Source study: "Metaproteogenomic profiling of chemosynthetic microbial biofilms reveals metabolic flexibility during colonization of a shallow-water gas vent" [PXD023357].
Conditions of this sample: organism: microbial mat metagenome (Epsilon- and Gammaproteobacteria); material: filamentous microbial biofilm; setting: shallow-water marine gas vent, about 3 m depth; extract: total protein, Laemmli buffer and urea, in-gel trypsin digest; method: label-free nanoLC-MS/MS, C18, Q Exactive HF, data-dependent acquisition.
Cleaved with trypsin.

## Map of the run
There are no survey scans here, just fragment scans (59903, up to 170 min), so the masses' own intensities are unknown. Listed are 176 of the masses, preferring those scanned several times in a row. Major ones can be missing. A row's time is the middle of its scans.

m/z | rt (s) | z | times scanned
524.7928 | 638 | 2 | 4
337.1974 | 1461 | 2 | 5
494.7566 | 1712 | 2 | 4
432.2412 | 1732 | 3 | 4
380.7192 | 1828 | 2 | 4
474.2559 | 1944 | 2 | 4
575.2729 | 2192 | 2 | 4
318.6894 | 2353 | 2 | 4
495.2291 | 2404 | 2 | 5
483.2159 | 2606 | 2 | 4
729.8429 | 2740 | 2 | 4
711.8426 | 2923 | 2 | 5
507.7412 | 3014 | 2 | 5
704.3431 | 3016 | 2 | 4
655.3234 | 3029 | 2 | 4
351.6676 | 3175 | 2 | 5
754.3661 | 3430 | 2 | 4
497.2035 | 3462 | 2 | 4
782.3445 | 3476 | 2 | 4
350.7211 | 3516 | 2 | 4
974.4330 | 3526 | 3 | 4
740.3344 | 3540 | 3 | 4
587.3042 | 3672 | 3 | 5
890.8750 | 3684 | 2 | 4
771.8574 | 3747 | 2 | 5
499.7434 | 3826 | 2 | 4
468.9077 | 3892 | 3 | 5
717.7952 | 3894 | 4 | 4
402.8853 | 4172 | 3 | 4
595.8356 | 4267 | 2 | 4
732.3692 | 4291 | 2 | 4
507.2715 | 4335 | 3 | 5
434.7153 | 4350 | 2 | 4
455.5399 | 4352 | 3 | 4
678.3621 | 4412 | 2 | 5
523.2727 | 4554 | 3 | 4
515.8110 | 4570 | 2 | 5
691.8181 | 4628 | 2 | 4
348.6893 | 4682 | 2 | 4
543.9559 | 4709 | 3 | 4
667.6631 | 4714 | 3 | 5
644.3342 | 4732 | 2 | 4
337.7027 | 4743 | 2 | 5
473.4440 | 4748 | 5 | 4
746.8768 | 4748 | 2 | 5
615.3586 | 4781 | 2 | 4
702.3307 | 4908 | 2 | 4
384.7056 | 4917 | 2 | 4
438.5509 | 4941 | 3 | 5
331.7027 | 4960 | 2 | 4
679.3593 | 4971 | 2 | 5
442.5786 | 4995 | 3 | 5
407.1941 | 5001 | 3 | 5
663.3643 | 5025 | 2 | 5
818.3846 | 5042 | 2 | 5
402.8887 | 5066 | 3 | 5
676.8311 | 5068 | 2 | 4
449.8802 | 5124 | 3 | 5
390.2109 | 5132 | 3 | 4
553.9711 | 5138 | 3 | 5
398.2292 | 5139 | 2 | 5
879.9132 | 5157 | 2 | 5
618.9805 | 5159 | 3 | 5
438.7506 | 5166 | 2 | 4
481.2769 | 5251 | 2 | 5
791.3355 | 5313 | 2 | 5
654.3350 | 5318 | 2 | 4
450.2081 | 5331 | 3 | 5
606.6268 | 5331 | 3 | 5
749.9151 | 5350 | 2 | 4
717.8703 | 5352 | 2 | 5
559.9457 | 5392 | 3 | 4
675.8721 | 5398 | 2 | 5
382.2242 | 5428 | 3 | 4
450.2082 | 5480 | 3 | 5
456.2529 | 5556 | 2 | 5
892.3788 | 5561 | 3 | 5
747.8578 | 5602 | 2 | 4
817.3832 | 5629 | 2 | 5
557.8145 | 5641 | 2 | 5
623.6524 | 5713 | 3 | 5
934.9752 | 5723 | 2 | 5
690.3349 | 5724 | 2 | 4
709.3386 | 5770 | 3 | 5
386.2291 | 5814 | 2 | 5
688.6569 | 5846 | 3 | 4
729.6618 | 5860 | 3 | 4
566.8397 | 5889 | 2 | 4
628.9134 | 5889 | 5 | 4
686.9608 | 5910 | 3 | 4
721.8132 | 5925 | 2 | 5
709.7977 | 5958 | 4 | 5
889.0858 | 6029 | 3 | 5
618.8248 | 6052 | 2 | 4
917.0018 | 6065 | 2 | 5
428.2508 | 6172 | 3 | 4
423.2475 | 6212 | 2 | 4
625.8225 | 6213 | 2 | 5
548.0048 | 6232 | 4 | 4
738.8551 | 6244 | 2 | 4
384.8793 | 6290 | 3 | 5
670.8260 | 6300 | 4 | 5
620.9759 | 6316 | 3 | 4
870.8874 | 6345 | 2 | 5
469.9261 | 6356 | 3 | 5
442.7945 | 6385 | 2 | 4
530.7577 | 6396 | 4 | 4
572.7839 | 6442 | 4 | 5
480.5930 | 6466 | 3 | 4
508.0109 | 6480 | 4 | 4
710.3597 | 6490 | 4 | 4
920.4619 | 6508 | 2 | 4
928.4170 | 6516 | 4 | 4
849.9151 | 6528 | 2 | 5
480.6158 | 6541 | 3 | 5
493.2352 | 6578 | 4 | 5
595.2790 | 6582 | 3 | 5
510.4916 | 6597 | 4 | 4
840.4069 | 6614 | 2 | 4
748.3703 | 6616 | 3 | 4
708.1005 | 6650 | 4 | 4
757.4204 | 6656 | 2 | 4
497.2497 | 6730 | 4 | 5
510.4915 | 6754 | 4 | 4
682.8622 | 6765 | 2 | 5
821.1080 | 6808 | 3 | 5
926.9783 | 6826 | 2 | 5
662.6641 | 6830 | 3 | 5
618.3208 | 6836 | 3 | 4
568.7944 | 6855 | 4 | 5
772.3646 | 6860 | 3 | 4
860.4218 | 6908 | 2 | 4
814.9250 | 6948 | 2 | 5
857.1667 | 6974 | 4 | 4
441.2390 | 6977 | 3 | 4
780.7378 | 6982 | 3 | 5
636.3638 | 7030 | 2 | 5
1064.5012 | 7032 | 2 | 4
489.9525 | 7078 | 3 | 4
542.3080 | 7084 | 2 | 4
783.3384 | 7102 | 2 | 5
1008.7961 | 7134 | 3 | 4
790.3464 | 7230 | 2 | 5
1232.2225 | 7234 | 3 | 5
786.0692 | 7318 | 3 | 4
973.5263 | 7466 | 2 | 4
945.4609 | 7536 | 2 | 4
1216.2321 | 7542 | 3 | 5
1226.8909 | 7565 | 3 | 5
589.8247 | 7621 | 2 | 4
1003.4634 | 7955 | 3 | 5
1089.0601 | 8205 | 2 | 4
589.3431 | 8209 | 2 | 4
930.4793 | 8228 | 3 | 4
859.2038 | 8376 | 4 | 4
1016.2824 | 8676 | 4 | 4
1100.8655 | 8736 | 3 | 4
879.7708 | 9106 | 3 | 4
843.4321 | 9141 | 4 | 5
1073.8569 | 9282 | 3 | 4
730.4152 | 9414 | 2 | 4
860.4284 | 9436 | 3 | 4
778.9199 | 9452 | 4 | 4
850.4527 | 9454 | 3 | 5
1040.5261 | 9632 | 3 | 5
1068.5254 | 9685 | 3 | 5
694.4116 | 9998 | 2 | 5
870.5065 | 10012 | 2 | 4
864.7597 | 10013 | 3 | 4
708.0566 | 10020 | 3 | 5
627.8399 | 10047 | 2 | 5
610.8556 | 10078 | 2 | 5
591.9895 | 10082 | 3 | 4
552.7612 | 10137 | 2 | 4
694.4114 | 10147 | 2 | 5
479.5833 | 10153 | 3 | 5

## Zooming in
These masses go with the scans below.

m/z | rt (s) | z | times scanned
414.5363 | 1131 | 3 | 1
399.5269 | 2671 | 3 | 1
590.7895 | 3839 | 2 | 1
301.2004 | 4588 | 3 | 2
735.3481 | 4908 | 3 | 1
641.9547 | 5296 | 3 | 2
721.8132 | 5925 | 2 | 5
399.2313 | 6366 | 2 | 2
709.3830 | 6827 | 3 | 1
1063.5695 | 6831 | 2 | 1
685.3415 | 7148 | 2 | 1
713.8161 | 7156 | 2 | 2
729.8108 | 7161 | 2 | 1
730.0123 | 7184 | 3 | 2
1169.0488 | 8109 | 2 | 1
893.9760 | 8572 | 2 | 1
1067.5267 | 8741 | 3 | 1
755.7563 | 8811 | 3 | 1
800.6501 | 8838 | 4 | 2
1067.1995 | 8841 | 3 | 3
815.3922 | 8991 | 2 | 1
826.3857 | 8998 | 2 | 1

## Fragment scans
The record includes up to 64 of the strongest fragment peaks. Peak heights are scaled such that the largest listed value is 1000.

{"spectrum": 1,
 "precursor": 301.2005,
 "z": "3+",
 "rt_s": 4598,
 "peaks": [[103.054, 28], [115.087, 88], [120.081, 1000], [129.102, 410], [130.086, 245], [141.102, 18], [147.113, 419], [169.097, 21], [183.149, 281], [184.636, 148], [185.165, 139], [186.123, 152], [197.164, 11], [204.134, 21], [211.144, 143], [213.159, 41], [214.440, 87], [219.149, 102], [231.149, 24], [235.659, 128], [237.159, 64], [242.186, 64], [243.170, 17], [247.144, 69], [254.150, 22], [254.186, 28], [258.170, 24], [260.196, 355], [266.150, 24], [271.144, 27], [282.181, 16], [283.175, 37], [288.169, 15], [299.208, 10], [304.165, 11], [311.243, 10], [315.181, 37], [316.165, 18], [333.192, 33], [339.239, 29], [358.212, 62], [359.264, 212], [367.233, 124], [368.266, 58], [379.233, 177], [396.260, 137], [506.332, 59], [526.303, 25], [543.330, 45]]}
Proposed sequence: GKPIFVLK (confident)
Peak identities:
120.081,imm(F)
129.102,y1-H2O
130.086,y1-NH3
147.113,y1
169.097,b2-NH3
183.149,PI-CO internal
185.165,VL-CO internal
186.123,b2
211.144,PI internal
213.159,VL internal
219.149,FV-CO internal
242.186,y2-H2O
243.170,y2-NH3
247.144,FV internal
260.196,y2
266.150,b3-NH3
283.175,b3
339.239,KPI internal
358.212,PIF internal
359.264,y3
368.266,a4
379.233,b4-NH3
396.260,b4
506.332,y4
526.303,b5-NH3
543.330,b5

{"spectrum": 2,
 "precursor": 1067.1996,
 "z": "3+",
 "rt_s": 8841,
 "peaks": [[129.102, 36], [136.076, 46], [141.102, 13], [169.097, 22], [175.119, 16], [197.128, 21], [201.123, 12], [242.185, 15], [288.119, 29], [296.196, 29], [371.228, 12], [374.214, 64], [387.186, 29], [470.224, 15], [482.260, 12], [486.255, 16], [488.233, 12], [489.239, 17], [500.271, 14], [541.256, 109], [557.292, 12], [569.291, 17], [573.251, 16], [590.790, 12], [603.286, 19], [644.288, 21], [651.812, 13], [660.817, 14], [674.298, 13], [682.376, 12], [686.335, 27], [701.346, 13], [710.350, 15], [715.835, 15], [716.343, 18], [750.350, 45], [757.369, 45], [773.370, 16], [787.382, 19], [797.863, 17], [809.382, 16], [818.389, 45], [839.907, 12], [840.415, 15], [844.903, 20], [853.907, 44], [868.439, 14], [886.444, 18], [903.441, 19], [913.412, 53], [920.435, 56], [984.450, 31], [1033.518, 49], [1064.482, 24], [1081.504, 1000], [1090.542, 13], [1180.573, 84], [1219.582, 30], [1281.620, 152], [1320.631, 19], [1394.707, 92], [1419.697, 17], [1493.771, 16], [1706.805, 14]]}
Proposed sequence: LKEDAEAYLGETVTDAVITVPAYFNDAQR (confident)
Peak identities:
136.076,imm(Y)
141.102,PA-CO internal
169.097,PA internal
175.119,y1
197.128,VP internal
201.123,TV internal
242.185,b2
288.119,GET internal
371.228,b3
374.214,y3
387.186,GETV internal
486.255,b4
489.239,y4
541.256,y9++
557.292,b5
590.790,y10++
603.286,y5
651.812,b12-H2O++
660.817,b12++
686.335,b6
701.346,b13-H2O++
710.350,b13++
750.350,y6
757.369,b7
809.382,b15-H2O++
818.389,b15++
840.415,y15++
844.903,b16-H2O++
853.907,b16++
903.441,b17++
913.412,y7
920.435,b8
984.450,y8
1033.518,b9
1064.482,y9-NH3
1081.504,y9
1090.542,b10
1180.573,y10
1219.582,b11
1281.620,y11
1320.631,b12
1394.707,y12
1419.697,b13
1493.771,y13
1706.805,b16

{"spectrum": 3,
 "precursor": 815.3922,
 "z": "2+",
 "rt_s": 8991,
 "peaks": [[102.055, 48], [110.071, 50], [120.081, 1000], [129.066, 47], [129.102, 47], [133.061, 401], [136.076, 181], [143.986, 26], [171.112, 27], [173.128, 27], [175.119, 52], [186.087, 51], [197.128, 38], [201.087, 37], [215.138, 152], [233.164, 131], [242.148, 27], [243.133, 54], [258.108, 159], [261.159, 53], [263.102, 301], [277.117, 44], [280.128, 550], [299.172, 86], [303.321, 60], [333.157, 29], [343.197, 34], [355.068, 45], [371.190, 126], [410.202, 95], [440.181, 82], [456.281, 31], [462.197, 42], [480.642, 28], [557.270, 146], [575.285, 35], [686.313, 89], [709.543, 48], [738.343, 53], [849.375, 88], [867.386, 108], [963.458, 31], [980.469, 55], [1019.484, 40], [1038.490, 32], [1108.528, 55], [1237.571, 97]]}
Proposed sequence: ELGQFEYLGAEIFN (confident)
Peak identities:
102.055,a1
120.081,imm(F)
129.066,GA internal
133.061,y1
136.076,imm(Y)
171.112,LG internal
186.087,GQ internal
201.087,AE internal
215.138,a2
233.164,IF-CO internal
242.148,LGA internal
243.133,b2
258.108,GAE internal
261.159,IF internal
263.102,y2-NH3
277.117,FE internal
280.128,y2
299.172,LGQ internal
333.157,GQF internal
371.190,LGAE internal
410.202,b4-H2O
440.181,FEY internal
462.197,GQFE internal
557.270,b5-H2O
575.285,b5
686.313,b6-H2O
849.375,b7-H2O
867.386,b7
980.469,b8
1019.484,b9-H2O
1108.528,b10
1237.571,b11

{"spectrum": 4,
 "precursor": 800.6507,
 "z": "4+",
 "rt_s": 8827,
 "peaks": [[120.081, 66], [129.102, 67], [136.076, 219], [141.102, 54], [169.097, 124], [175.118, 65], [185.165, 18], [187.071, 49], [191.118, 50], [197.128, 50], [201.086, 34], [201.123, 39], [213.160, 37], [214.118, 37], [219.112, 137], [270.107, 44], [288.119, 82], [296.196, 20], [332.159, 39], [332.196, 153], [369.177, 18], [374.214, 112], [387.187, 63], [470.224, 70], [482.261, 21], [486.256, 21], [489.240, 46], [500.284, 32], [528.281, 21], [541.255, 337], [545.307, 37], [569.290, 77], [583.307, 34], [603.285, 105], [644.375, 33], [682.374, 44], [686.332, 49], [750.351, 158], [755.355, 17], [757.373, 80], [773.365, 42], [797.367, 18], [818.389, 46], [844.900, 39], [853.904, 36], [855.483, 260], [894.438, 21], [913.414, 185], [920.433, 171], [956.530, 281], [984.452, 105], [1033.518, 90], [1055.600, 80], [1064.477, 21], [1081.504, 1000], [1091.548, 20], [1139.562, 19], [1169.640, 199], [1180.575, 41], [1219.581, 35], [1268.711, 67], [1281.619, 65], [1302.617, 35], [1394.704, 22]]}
Same neutral mass as scan 2, in a different charge state and at about the same time. Shared peaks include that scan's y6, y7, y8, y9, y9++, y10, y11 and y12.
Proposed sequence: LKEDAEAYLGETVTDAVITVPAYFNDAQR (confident)
Peak identities:
120.081,imm(F)
136.076,imm(Y)
141.102,PA-CO internal
169.097,PA internal
175.118,y1
185.165,VI-CO internal
187.071,DA internal
197.128,VP internal
201.086,AE internal
201.123,TV internal
213.160,VI internal
270.107,GET-H2O internal
288.119,GET internal
332.159,PAY internal
374.214,y3
387.187,GETV internal
486.256,b4
489.240,y4
541.255,y9++
603.285,y5
686.332,b6
750.351,y6
757.373,b7
818.389,b15++
844.900,b16-H2O++
853.904,b16++
894.438,b17-H2O++
913.414,y7
920.433,b8
984.452,y8
1033.518,b9
1064.477,y9-NH3
1081.504,y9
1180.575,y10
1219.581,b11
1281.619,y11
1302.617,b12-H2O
1394.704,y12

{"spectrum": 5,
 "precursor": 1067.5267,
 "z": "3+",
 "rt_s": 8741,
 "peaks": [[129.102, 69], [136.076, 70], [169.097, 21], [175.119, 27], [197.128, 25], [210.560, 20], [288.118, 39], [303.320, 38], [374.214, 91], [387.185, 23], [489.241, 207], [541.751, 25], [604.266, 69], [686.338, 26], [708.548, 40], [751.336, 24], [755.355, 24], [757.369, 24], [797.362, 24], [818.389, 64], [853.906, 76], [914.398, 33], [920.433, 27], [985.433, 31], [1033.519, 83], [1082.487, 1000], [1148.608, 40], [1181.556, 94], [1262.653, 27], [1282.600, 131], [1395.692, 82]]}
Against scan 2, the neutral mass is about 0.98 Da heavier. The peaks in common include that scan's b7, b8, b9, b15++, b16++, y1, y3 and y4. Shifted by that mass: scan 2's y5 to 604.266, y6 to 751.336, y7 to 914.398, y8 to 985.433, y9 to 1082.487.
Proposed sequence: LKEDAEAYLGETVTDAVITVPAYFN[Deamidated]DAQR (confident)
Peak identities:
136.076,imm(Y)
169.097,PA internal
175.119,y1
197.128,VP internal
288.118,GET internal
374.214,y3
387.185,GETV internal
489.241,y4
541.751,y9++
604.266,y5
686.338,b6
751.336,y6
757.369,b7
818.389,b15++
853.906,b16++
914.398,y7
920.433,b8
985.433,y8
1033.519,b9
1082.487,y9
1181.556,y10
1282.600,y11
1395.692,y12

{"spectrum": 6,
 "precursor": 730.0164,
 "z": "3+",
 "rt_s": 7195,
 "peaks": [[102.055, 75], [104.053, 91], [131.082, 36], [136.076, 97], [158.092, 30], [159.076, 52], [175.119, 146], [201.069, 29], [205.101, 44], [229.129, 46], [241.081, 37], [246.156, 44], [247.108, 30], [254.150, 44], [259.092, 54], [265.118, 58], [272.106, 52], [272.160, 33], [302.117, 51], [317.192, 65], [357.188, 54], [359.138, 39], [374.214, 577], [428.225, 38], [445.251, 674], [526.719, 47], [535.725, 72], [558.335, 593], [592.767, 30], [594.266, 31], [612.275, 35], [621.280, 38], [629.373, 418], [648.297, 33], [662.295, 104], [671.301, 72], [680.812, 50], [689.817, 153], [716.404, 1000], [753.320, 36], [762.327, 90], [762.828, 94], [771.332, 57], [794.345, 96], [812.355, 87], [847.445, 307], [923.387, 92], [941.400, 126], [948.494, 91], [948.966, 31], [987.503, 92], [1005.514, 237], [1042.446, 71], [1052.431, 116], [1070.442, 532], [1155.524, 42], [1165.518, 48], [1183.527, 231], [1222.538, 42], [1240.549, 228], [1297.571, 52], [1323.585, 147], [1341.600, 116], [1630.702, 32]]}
Proposed sequence: EYYRAEEELGTMSAIAGAAR (confident)
Peak identities:
102.055,a1
104.053,imm(M)
131.082,GT-CO internal
136.076,imm(Y)
158.092,y1-NH3
159.076,GT internal
175.119,y1
229.129,y2-NH3
241.081,EE-H2O internal
246.156,y2
254.150,LGT-H2O internal
259.092,EE internal
265.118,a2
272.160,LGT internal
317.192,y3
357.188,y4-NH3
374.214,y4
428.225,y5-NH3
445.251,y5
526.719,b8-H2O++
535.725,b8++
558.335,y6
594.266,b4-H2O
612.275,b4
629.373,y7
662.295,b11-H2O++
671.301,b11++
716.404,y8
771.332,b13-H2O++
794.345,b6-H2O
812.355,b6
847.445,y9
923.387,b7-H2O
941.400,b7
948.494,y10
987.503,y11-H2O
1005.514,y11
1042.446,a8
1052.431,b8-H2O
1070.442,b8
1155.524,a9
1165.518,b9-H2O
1183.527,b9
1222.538,b10-H2O
1240.549,b10
1323.585,b11-H2O
1341.600,b11
1630.702,b14

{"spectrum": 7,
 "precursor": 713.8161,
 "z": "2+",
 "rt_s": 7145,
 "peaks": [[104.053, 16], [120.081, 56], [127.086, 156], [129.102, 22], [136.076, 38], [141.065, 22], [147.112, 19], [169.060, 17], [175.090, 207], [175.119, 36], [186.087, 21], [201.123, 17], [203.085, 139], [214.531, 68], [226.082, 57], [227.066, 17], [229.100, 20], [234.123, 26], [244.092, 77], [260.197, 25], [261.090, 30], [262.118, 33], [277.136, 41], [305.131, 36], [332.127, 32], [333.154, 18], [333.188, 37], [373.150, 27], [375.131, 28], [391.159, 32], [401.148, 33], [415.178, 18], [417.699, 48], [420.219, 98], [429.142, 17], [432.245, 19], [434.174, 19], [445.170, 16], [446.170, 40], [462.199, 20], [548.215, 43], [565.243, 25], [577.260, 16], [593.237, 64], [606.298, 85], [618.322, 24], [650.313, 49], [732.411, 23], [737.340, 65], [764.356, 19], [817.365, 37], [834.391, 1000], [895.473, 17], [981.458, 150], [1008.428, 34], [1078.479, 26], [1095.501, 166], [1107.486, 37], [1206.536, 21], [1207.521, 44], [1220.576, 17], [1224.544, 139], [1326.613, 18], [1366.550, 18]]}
Proposed sequence: AMENFPMWSGTR (confident)
Peak identities:
104.053,imm(M)
120.081,imm(F)
175.090,a2
175.119,y1
203.085,b2
226.082,EN-H2O internal
229.100,PM internal
234.123,NF-CO internal
244.092,EN internal
261.090,ME internal
262.118,NF internal
332.127,b3
333.188,y3
373.150,ENF-H2O internal
375.131,MEN internal
391.159,ENF internal
415.178,PMW internal
417.699,y7++
420.219,y4
429.142,b4-NH3
446.170,b4
565.243,a5
593.237,b5
606.298,y5
737.340,y6
817.365,y7-NH3
834.391,y7
981.458,y8
1078.479,y9-NH3
1095.501,y9
1206.536,y10-H2O
1207.521,y10-NH3
1224.544,y10

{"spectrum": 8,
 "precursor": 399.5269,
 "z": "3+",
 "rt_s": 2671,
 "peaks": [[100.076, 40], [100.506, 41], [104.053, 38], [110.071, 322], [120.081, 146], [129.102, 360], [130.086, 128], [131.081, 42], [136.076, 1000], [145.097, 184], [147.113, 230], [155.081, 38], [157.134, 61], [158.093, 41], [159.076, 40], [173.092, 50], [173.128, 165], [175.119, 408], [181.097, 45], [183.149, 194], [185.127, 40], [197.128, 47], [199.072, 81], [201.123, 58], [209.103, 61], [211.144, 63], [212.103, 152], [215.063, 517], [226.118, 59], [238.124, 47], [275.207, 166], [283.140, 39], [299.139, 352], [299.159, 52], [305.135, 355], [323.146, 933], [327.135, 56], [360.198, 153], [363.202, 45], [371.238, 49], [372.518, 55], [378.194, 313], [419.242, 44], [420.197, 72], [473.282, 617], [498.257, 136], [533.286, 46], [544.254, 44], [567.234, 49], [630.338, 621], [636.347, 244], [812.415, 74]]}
Proposed sequence: HANPM[Oxidation]PNLMR (confident)
Peak identities:
104.053,imm(M)
110.071,imm(H)
158.093,y1-NH3
175.119,y1
209.103,b2
283.140,ANP internal
305.135,b3-H2O
323.146,b3
378.194,p-CH4SO+++
419.242,y3
420.197,b4
533.286,y4
567.234,b5
630.338,y5

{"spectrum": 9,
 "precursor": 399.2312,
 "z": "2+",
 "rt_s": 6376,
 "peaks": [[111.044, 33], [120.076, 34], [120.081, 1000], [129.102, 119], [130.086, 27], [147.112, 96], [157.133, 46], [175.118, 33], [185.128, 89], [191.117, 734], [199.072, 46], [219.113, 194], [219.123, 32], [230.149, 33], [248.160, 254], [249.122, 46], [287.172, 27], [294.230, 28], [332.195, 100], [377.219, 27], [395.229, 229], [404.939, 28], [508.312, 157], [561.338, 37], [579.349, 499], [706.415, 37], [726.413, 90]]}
Proposed sequence: AFALFTK (confident)
Peak identities:
120.081,imm(F)
129.102,y1-H2O
130.086,y1-NH3
147.112,y1
157.133,AL-CO internal
185.128,AL internal
191.117,a2
219.113,b2
230.149,y2-H2O
248.160,y2
249.122,FT internal
332.195,FAL internal
377.219,y3-H2O
395.229,y3
508.312,y4
561.338,y5-H2O
579.349,y5
726.413,y6

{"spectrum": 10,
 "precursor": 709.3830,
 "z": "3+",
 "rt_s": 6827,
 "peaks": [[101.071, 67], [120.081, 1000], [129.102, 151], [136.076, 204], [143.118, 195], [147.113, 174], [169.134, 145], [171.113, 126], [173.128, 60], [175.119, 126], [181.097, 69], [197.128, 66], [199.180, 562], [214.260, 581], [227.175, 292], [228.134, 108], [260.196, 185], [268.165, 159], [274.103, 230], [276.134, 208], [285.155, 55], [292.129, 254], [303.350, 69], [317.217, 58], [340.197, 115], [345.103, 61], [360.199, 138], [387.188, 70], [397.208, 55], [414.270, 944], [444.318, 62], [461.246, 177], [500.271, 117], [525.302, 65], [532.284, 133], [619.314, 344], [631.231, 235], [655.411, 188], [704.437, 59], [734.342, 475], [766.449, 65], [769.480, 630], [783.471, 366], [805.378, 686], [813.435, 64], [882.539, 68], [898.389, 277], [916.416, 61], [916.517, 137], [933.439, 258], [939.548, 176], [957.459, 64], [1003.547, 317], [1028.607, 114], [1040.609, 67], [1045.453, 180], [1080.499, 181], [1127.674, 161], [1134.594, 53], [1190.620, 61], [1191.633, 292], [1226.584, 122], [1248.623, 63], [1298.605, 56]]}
Proposed sequence: ILSGEIEQTDGTVQLQPGLK (confident)
Peak identities:
101.071,imm(Q)
129.102,y1-H2O
147.113,y1
199.180,a2
227.175,b2
260.196,y2
268.165,PGL internal
274.103,SGE internal
317.217,y3
387.188,LSGE internal
414.270,y4
500.271,b5
525.302,y5-NH3
655.411,y6
766.449,y7-NH3
783.471,y7
882.539,y8
1040.609,y10
1226.584,b12-H2O
Likely interfering peptide: VAGGMSM[Oxidation]PVEAILK, 2+, precursor 709.87. Ions: b2 171.113, b3 228.134, b4 285.155, y4 444.318, y7 769.480, y8 916.517, y9 1003.547, y10 1134.594, y12 1248.623

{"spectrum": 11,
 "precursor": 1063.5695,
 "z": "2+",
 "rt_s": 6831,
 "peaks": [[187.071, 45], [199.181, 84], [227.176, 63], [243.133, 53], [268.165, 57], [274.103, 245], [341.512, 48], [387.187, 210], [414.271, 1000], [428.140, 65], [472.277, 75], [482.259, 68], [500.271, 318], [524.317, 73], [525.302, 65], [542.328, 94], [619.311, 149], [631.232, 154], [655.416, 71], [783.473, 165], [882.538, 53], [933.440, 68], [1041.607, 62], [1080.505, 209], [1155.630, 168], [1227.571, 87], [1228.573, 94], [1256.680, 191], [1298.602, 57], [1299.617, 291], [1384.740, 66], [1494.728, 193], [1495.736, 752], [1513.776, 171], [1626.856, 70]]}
Same neutral mass as scan 10, in a different charge state and at about the same time. Shared peaks include scan 10's b2, b5, y4, y6, y7 and y8.
Proposed sequence: ILSGEIEQTDGTVQLQPGLK (confident)
Peak identities:
187.071,GE internal
199.181,a2
227.176,b2
243.133,EI internal
268.165,PGL internal
274.103,SGE internal
387.187,LSGE internal
414.271,y4
472.277,a5
482.259,b5-H2O
500.271,b5
525.302,y5-NH3
542.328,y5
655.416,y6
783.473,y7
882.538,y8
1155.630,y11
1227.571,b12-NH3
1228.573,b12-NH3 iso1
1256.680,y12
1384.740,y13
1513.776,y14
1626.856,y15

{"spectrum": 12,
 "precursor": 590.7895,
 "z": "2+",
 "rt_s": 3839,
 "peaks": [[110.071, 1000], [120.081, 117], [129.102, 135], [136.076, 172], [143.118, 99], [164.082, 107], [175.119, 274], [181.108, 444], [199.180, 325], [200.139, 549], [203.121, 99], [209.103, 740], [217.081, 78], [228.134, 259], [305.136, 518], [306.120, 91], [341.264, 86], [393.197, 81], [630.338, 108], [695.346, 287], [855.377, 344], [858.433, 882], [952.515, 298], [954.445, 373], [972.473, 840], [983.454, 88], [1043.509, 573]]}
Compared with scan 8, the neutral mass is about 15.99 Da lighter. Recurring here: that scan's b2, y1 and y5.
Proposed sequence: HANPMPNLMR (confident)
Peak identities:
110.071,imm(H)
175.119,y1
181.108,a2
200.139,NL-CO internal
209.103,b2
228.134,NL internal
305.136,b3-H2O
306.120,b3-NH3
630.338,y5
858.433,y7
972.473,y8
1043.509,y9

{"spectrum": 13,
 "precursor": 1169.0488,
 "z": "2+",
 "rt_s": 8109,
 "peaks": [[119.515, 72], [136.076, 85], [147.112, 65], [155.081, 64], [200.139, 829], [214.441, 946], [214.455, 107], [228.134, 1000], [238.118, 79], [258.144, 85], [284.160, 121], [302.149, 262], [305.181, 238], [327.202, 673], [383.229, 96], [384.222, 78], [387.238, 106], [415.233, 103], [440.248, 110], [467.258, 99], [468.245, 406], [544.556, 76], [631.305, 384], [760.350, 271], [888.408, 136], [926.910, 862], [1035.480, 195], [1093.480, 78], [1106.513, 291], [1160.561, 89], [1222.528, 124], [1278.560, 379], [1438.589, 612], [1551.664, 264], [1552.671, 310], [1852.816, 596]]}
Proposed sequence: unidentified

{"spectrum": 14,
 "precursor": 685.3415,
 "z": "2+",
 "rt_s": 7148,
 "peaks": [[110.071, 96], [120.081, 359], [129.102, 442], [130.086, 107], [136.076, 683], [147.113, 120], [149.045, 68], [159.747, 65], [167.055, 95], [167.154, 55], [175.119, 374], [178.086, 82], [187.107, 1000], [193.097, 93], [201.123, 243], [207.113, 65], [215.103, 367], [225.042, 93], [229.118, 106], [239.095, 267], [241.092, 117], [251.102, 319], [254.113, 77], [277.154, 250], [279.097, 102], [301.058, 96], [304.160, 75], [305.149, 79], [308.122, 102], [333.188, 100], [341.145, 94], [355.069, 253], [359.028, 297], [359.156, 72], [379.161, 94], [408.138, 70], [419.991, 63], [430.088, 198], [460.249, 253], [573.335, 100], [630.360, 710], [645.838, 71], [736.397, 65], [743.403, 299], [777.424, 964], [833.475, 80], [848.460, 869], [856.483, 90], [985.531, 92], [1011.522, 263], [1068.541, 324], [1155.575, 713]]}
Proposed sequence: DVSGYAFGLGVER (confident)
Peak identities:
120.081,imm(F)
136.076,imm(Y)
175.119,y1
187.107,a2
201.123,VE-CO internal
215.103,b2
229.118,VE internal
304.160,y2
308.122,SGY internal
341.145,b4-H2O
359.156,b4
379.161,SGYA internal
460.249,y4
573.335,y5
630.360,y6
777.424,y7
848.460,y8
1011.522,y9
1068.541,y10
1155.575,y11

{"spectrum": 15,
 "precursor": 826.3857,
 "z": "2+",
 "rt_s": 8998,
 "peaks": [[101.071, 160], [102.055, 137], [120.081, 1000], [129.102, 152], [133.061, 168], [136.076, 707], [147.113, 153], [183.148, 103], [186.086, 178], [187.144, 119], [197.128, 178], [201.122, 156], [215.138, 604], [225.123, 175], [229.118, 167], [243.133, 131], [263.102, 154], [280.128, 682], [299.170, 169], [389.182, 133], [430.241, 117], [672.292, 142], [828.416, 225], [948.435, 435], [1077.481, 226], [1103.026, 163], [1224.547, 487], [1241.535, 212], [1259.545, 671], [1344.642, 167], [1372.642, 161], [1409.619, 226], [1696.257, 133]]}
Relative to scan 3, this peptide measures about 21.99 Da heavier. Shared peaks include that scan's b2, y1 and y2. Moved by the same mass: that scan's b11 to 1259.545.
Proposed sequence: ELGQFEYLGAEIFN and a sodium ion in place of a proton (+21.982 Da), position not fixed by the fragments (probable)
Peak identities:
101.071,imm(Q)
102.055,a1
120.081,imm(F)
133.061,y1
136.076,imm(Y)
186.086,GQ internal
215.138,a2
225.123,b2-H2O
243.133,b2
263.102,y2-NH3
280.128,y2
299.170,LGQ internal
672.292,y6
948.435,y8
1077.481,y9
1224.547,y10
1241.535,b11-H2O
1259.545,b11
1344.642,a12
1372.642,b12
1409.619,y12

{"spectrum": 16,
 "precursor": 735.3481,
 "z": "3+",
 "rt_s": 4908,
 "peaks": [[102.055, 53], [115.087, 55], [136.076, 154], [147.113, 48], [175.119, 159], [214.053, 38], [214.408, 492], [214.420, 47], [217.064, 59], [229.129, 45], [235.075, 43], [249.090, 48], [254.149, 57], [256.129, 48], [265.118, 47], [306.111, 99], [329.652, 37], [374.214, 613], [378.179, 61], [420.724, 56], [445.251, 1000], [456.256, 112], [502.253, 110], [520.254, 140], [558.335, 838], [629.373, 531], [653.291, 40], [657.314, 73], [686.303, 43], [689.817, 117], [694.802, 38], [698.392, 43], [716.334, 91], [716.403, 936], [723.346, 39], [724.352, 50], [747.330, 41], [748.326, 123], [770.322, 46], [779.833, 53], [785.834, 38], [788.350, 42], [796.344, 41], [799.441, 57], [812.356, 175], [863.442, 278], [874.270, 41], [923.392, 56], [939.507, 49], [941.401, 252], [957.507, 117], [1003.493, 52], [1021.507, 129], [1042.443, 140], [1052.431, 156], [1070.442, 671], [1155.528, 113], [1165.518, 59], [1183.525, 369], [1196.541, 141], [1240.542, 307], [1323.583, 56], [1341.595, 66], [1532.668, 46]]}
Against scan 6, the neutral mass is about 16.00 Da heavier. The peaks in common include scan 6's b10, b11, y1, y4, y5, y6, y7 and y8. Moved by the same mass: that scan's y9 to 863.442, y11 to 1021.507.
Proposed sequence: EYYRAEEELGTM[Oxidation]SAIAGAAR (confident)
Peak identities:
102.055,a1
136.076,imm(Y)
175.119,y1
217.064,M[Oxidation]S-H2O internal
229.129,y2-NH3
235.075,M[Oxidation]S internal
249.090,TM[Oxidation] internal
265.118,a2
306.111,GTM[Oxidation] internal
374.214,y4
445.251,y5
502.253,y11-H2O++
520.254,YRAE internal
558.335,y6
629.373,y7
698.392,y8-H2O
716.403,y8
799.441,y9-CH4SO
812.356,b6
863.442,y9
923.392,b7-H2O
941.401,b7
957.507,y11-CH4SO
1003.493,y11-H2O
1021.507,y11
1042.443,a8
1052.431,b8-H2O
1070.442,b8
1155.528,a9
1165.518,b9-H2O
1183.525,b9
1240.542,b10
1323.583,b11-H2O
1341.595,b11

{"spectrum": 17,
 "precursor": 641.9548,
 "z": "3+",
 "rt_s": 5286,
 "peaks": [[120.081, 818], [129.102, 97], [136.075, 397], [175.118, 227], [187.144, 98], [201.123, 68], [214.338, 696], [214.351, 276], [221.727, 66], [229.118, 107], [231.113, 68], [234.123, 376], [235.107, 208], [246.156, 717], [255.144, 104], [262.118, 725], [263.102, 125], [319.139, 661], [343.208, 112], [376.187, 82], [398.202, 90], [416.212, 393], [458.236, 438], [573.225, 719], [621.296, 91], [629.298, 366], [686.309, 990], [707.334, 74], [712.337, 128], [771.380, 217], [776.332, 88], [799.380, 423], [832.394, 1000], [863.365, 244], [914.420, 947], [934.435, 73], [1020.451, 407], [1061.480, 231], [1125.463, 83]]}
Proposed sequence: RDGEDIIDFSM[Oxidation]GNPDAR (confident)
Peak identities:
120.081,imm(F)
175.118,y1
201.123,DI-CO internal
229.118,DI internal
235.107,FS internal
246.156,y2
263.102,DF internal
376.187,IDF internal
458.236,y4
573.225,b5
629.298,y6
686.309,b6
712.337,y7-CH4SO
776.332,y7
863.365,y8
914.420,b8
1061.480,b9
1125.463,y10

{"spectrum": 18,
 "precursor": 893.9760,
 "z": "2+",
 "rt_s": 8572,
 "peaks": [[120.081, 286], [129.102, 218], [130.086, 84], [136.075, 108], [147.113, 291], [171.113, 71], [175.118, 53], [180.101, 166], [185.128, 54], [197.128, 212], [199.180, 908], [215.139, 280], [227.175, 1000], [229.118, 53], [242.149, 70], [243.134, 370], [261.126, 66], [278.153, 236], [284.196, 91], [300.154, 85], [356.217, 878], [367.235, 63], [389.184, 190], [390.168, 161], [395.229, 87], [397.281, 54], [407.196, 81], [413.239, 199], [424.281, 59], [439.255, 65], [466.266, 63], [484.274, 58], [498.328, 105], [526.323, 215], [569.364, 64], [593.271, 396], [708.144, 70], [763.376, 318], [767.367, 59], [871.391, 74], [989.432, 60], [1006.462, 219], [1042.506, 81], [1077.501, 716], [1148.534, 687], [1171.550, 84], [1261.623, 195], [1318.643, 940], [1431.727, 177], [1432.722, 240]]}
Proposed sequence: ILEIGLAANEGLWEMK (confident)
Peak identities:
129.102,y1-H2O
130.086,y1-NH3
147.113,y1
171.113,IG internal
185.128,LA internal
199.180,a2
215.139,LE-CO internal
227.175,b2
242.149,GLA internal
243.134,LE internal
261.126,y2-NH3
278.153,y2
284.196,IGL internal
300.154,EIG internal
356.217,b3
389.184,y3-H2O
390.168,y3-NH3
407.196,y3
413.239,LEIG internal
498.328,a5
526.323,b5
593.271,y4
763.376,y6
989.432,y8-NH3
1006.462,y8
1077.501,y9
1148.534,y10
1261.623,y11
1318.643,y12
1431.727,y13
1432.722,y13 iso1

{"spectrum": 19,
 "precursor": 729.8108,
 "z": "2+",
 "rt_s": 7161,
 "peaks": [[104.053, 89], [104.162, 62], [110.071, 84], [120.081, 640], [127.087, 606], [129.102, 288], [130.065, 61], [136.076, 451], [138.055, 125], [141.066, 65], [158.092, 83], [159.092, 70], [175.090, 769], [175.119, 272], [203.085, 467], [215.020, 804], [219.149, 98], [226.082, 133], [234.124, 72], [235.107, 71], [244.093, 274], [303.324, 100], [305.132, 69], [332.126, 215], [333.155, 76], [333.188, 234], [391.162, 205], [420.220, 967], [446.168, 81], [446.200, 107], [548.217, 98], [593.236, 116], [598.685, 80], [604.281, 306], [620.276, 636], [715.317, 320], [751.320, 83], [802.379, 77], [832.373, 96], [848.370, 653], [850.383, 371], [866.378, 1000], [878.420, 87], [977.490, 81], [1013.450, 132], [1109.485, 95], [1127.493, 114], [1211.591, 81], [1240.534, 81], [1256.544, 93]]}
Compared with scan 7, this peptide measures about 31.99 Da heavier. Recurring here: scan 7's b2, b3, b4, b5, y1, y3 and y4. Shifted by that mass: scan 7's y7 to 866.378, y8 to 1013.450, y9 to 1127.493, y10 to 1256.544.
Proposed sequence: AMENFPM[Oxidation]W[Oxidation]SGTR (possible); else AMENFP[Oxidation]M[Oxidation]WSGTR (unlikely)
Peak identities (first sequence):
104.053,imm(M)
120.081,imm(F)
158.092,y1-NH3
159.092,imm(W)
175.090,a2
175.119,y1
203.085,b2
226.082,EN-H2O internal
244.093,EN internal
332.126,b3
333.188,y3
391.162,ENF internal
420.220,y4
446.168,b4
593.236,b5
604.281,y5-H2O
751.320,y6-H2O
802.379,y7-CH4SO
848.370,y7-H2O
866.378,y7
1013.450,y8
1109.485,y9-H2O
1127.493,y9
1256.544,y10

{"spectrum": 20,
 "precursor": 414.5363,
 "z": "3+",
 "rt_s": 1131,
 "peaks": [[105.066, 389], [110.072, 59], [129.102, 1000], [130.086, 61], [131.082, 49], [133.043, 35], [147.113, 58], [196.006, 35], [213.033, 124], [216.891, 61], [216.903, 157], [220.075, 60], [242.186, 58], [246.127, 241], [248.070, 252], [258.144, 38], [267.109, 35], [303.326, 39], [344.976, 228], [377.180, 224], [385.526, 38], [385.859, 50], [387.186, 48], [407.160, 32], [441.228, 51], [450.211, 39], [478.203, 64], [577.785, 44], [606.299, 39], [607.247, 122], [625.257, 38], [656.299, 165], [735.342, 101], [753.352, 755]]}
Proposed sequence: SC[Carbamidomethyl]IKPGGHEEK (confident)
Peak identities:
110.072,imm(H)
129.102,y1-H2O
130.086,y1-NH3
133.043,imm(C(cam))
147.113,y1
220.075,a2
248.070,b2
258.144,y2-H2O
377.180,y7++
385.526,y10+++
385.859,y10+++ iso1
387.186,y3-H2O
441.228,y8++
478.203,PGGHE internal
577.785,y10++
607.247,PGGHEE internal
656.299,y6
735.342,y7-H2O
753.352,y7

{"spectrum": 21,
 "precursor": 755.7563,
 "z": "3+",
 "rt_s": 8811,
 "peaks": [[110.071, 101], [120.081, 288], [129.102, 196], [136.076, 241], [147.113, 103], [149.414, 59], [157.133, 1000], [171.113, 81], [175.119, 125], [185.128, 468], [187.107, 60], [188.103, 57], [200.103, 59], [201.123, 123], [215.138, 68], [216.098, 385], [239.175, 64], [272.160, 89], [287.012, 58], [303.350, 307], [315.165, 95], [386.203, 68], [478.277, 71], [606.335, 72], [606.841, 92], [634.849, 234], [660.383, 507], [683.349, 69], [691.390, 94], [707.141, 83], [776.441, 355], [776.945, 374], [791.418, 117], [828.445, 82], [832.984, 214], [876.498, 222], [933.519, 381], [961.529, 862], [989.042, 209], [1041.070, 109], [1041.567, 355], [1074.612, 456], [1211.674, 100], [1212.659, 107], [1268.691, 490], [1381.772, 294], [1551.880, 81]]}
Proposed sequence: ALSQNSIAVLGHIGLMPQFLR (possible); else ALSQNSIAVLGHIGLMPQFIR (possible)
Peak identities (first sequence):
110.071,imm(H)
120.081,imm(F)
157.133,a2
171.113,AV internal
175.119,y1
185.128,b2
188.103,SQ-CO internal
201.123,LS internal
216.098,SQ internal
272.160,b3
315.165,NSI internal
386.203,NSIA internal
606.335,y10++
606.841,y10++ iso1
634.849,y11++
660.383,y5
691.390,y12++
776.441,y14++
776.945,y14++ iso1
791.418,y6
832.984,y15++
876.498,y16++
933.519,y17++
961.529,y8
989.042,y18-NH3++
1041.070,y19++
1074.612,y9
1211.674,y10
1268.691,y11
1381.772,y12
1551.880,y14

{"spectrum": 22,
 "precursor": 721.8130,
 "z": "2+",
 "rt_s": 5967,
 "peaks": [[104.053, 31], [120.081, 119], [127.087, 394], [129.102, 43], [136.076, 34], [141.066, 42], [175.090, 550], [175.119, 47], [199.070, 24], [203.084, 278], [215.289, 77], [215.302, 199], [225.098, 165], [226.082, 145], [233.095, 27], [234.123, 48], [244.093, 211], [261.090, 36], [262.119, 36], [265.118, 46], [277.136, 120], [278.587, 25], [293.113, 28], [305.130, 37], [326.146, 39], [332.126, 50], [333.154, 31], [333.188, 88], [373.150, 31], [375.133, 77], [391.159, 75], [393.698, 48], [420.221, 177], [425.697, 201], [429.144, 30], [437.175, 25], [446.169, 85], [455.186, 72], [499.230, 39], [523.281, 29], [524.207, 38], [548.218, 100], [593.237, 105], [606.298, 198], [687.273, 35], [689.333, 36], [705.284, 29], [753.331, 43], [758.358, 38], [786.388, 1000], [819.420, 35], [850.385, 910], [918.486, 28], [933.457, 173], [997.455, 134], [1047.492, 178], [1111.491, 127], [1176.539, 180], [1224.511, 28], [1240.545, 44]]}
Compared with scan 7, the neutral mass is about 15.99 Da heavier. The peaks in common include scan 7's b2, b3, b4, b5, y1, y3, y4 and y5. Moved by the same mass, divided by the ion's charge: that scan's y6 to 753.331, y7 to 850.385, y7++ to 425.697, y8 to 997.455, y9 to 1111.491.
Proposed sequence: AMENFPM[Oxidation]WSGTR (confident)
Peak identities:
104.053,imm(M)
120.081,imm(F)
175.090,a2
175.119,y1
203.084,b2
226.082,EN-H2O internal
233.095,ME-CO internal
234.123,NF-CO internal
244.093,EN internal
261.090,ME internal
262.119,NF internal
332.126,b3
333.188,y3
373.150,ENF-H2O internal
375.133,MEN internal
391.159,ENF internal
393.698,y7-CH4SO++
420.221,y4
425.697,y7++
429.144,b4-NH3
446.169,b4
499.230,y8++
593.237,b5
606.298,y5
689.333,y6-CH4SO
753.331,y6
786.388,y7-CH4SO
850.385,y7
933.457,y8-CH4SO
997.455,y8
1047.492,y9-CH4SO
1111.491,y9
1176.539,y10-CH4SO
1240.545,y10

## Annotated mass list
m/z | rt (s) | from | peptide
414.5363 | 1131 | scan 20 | SC[Carbamidomethyl]IKPGGHEEK
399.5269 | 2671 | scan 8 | HANPM[Oxidation]PNLMR
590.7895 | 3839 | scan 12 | HANPMPNLMR
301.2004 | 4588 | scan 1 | GKPIFVLK
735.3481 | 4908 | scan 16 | EYYRAEEELGTM[Oxidation]SAIAGAAR
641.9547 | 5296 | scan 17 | RDGEDIIDFSM[Oxidation]GNPDAR
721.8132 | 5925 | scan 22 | AMENFPM[Oxidation]WSGTR
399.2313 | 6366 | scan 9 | AFALFTK
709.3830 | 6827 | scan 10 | ILSGEIEQTDGTVQLQPGLK
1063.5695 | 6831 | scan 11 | ILSGEIEQTDGTVQLQPGLK
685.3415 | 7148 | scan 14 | DVSGYAFGLGVER
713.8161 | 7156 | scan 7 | AMENFPMWSGTR
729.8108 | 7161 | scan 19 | AMENFPM[Oxidation]W[Oxidation]SGTR (uncertain)
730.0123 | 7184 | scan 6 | EYYRAEEELGTMSAIAGAAR
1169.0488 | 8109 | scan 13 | no label
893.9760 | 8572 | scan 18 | ILEIGLAANEGLWEMK
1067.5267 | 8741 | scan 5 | LKEDAEAYLGETVTDAVITVPAYFN[Deamidated]DAQR
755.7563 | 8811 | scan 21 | ALSQNSIAVLGHIGLMPQFLR (I or L uncertain)
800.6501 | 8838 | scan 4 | LKEDAEAYLGETVTDAVITVPAYFNDAQR
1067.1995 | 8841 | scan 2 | LKEDAEAYLGETVTDAVITVPAYFNDAQR
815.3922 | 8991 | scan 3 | ELGQFEYLGAEIFN
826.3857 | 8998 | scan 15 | ELGQFEYLGAEIFN, carrying a sodium ion in place of a proton (+21.982 Da) at an undetermined site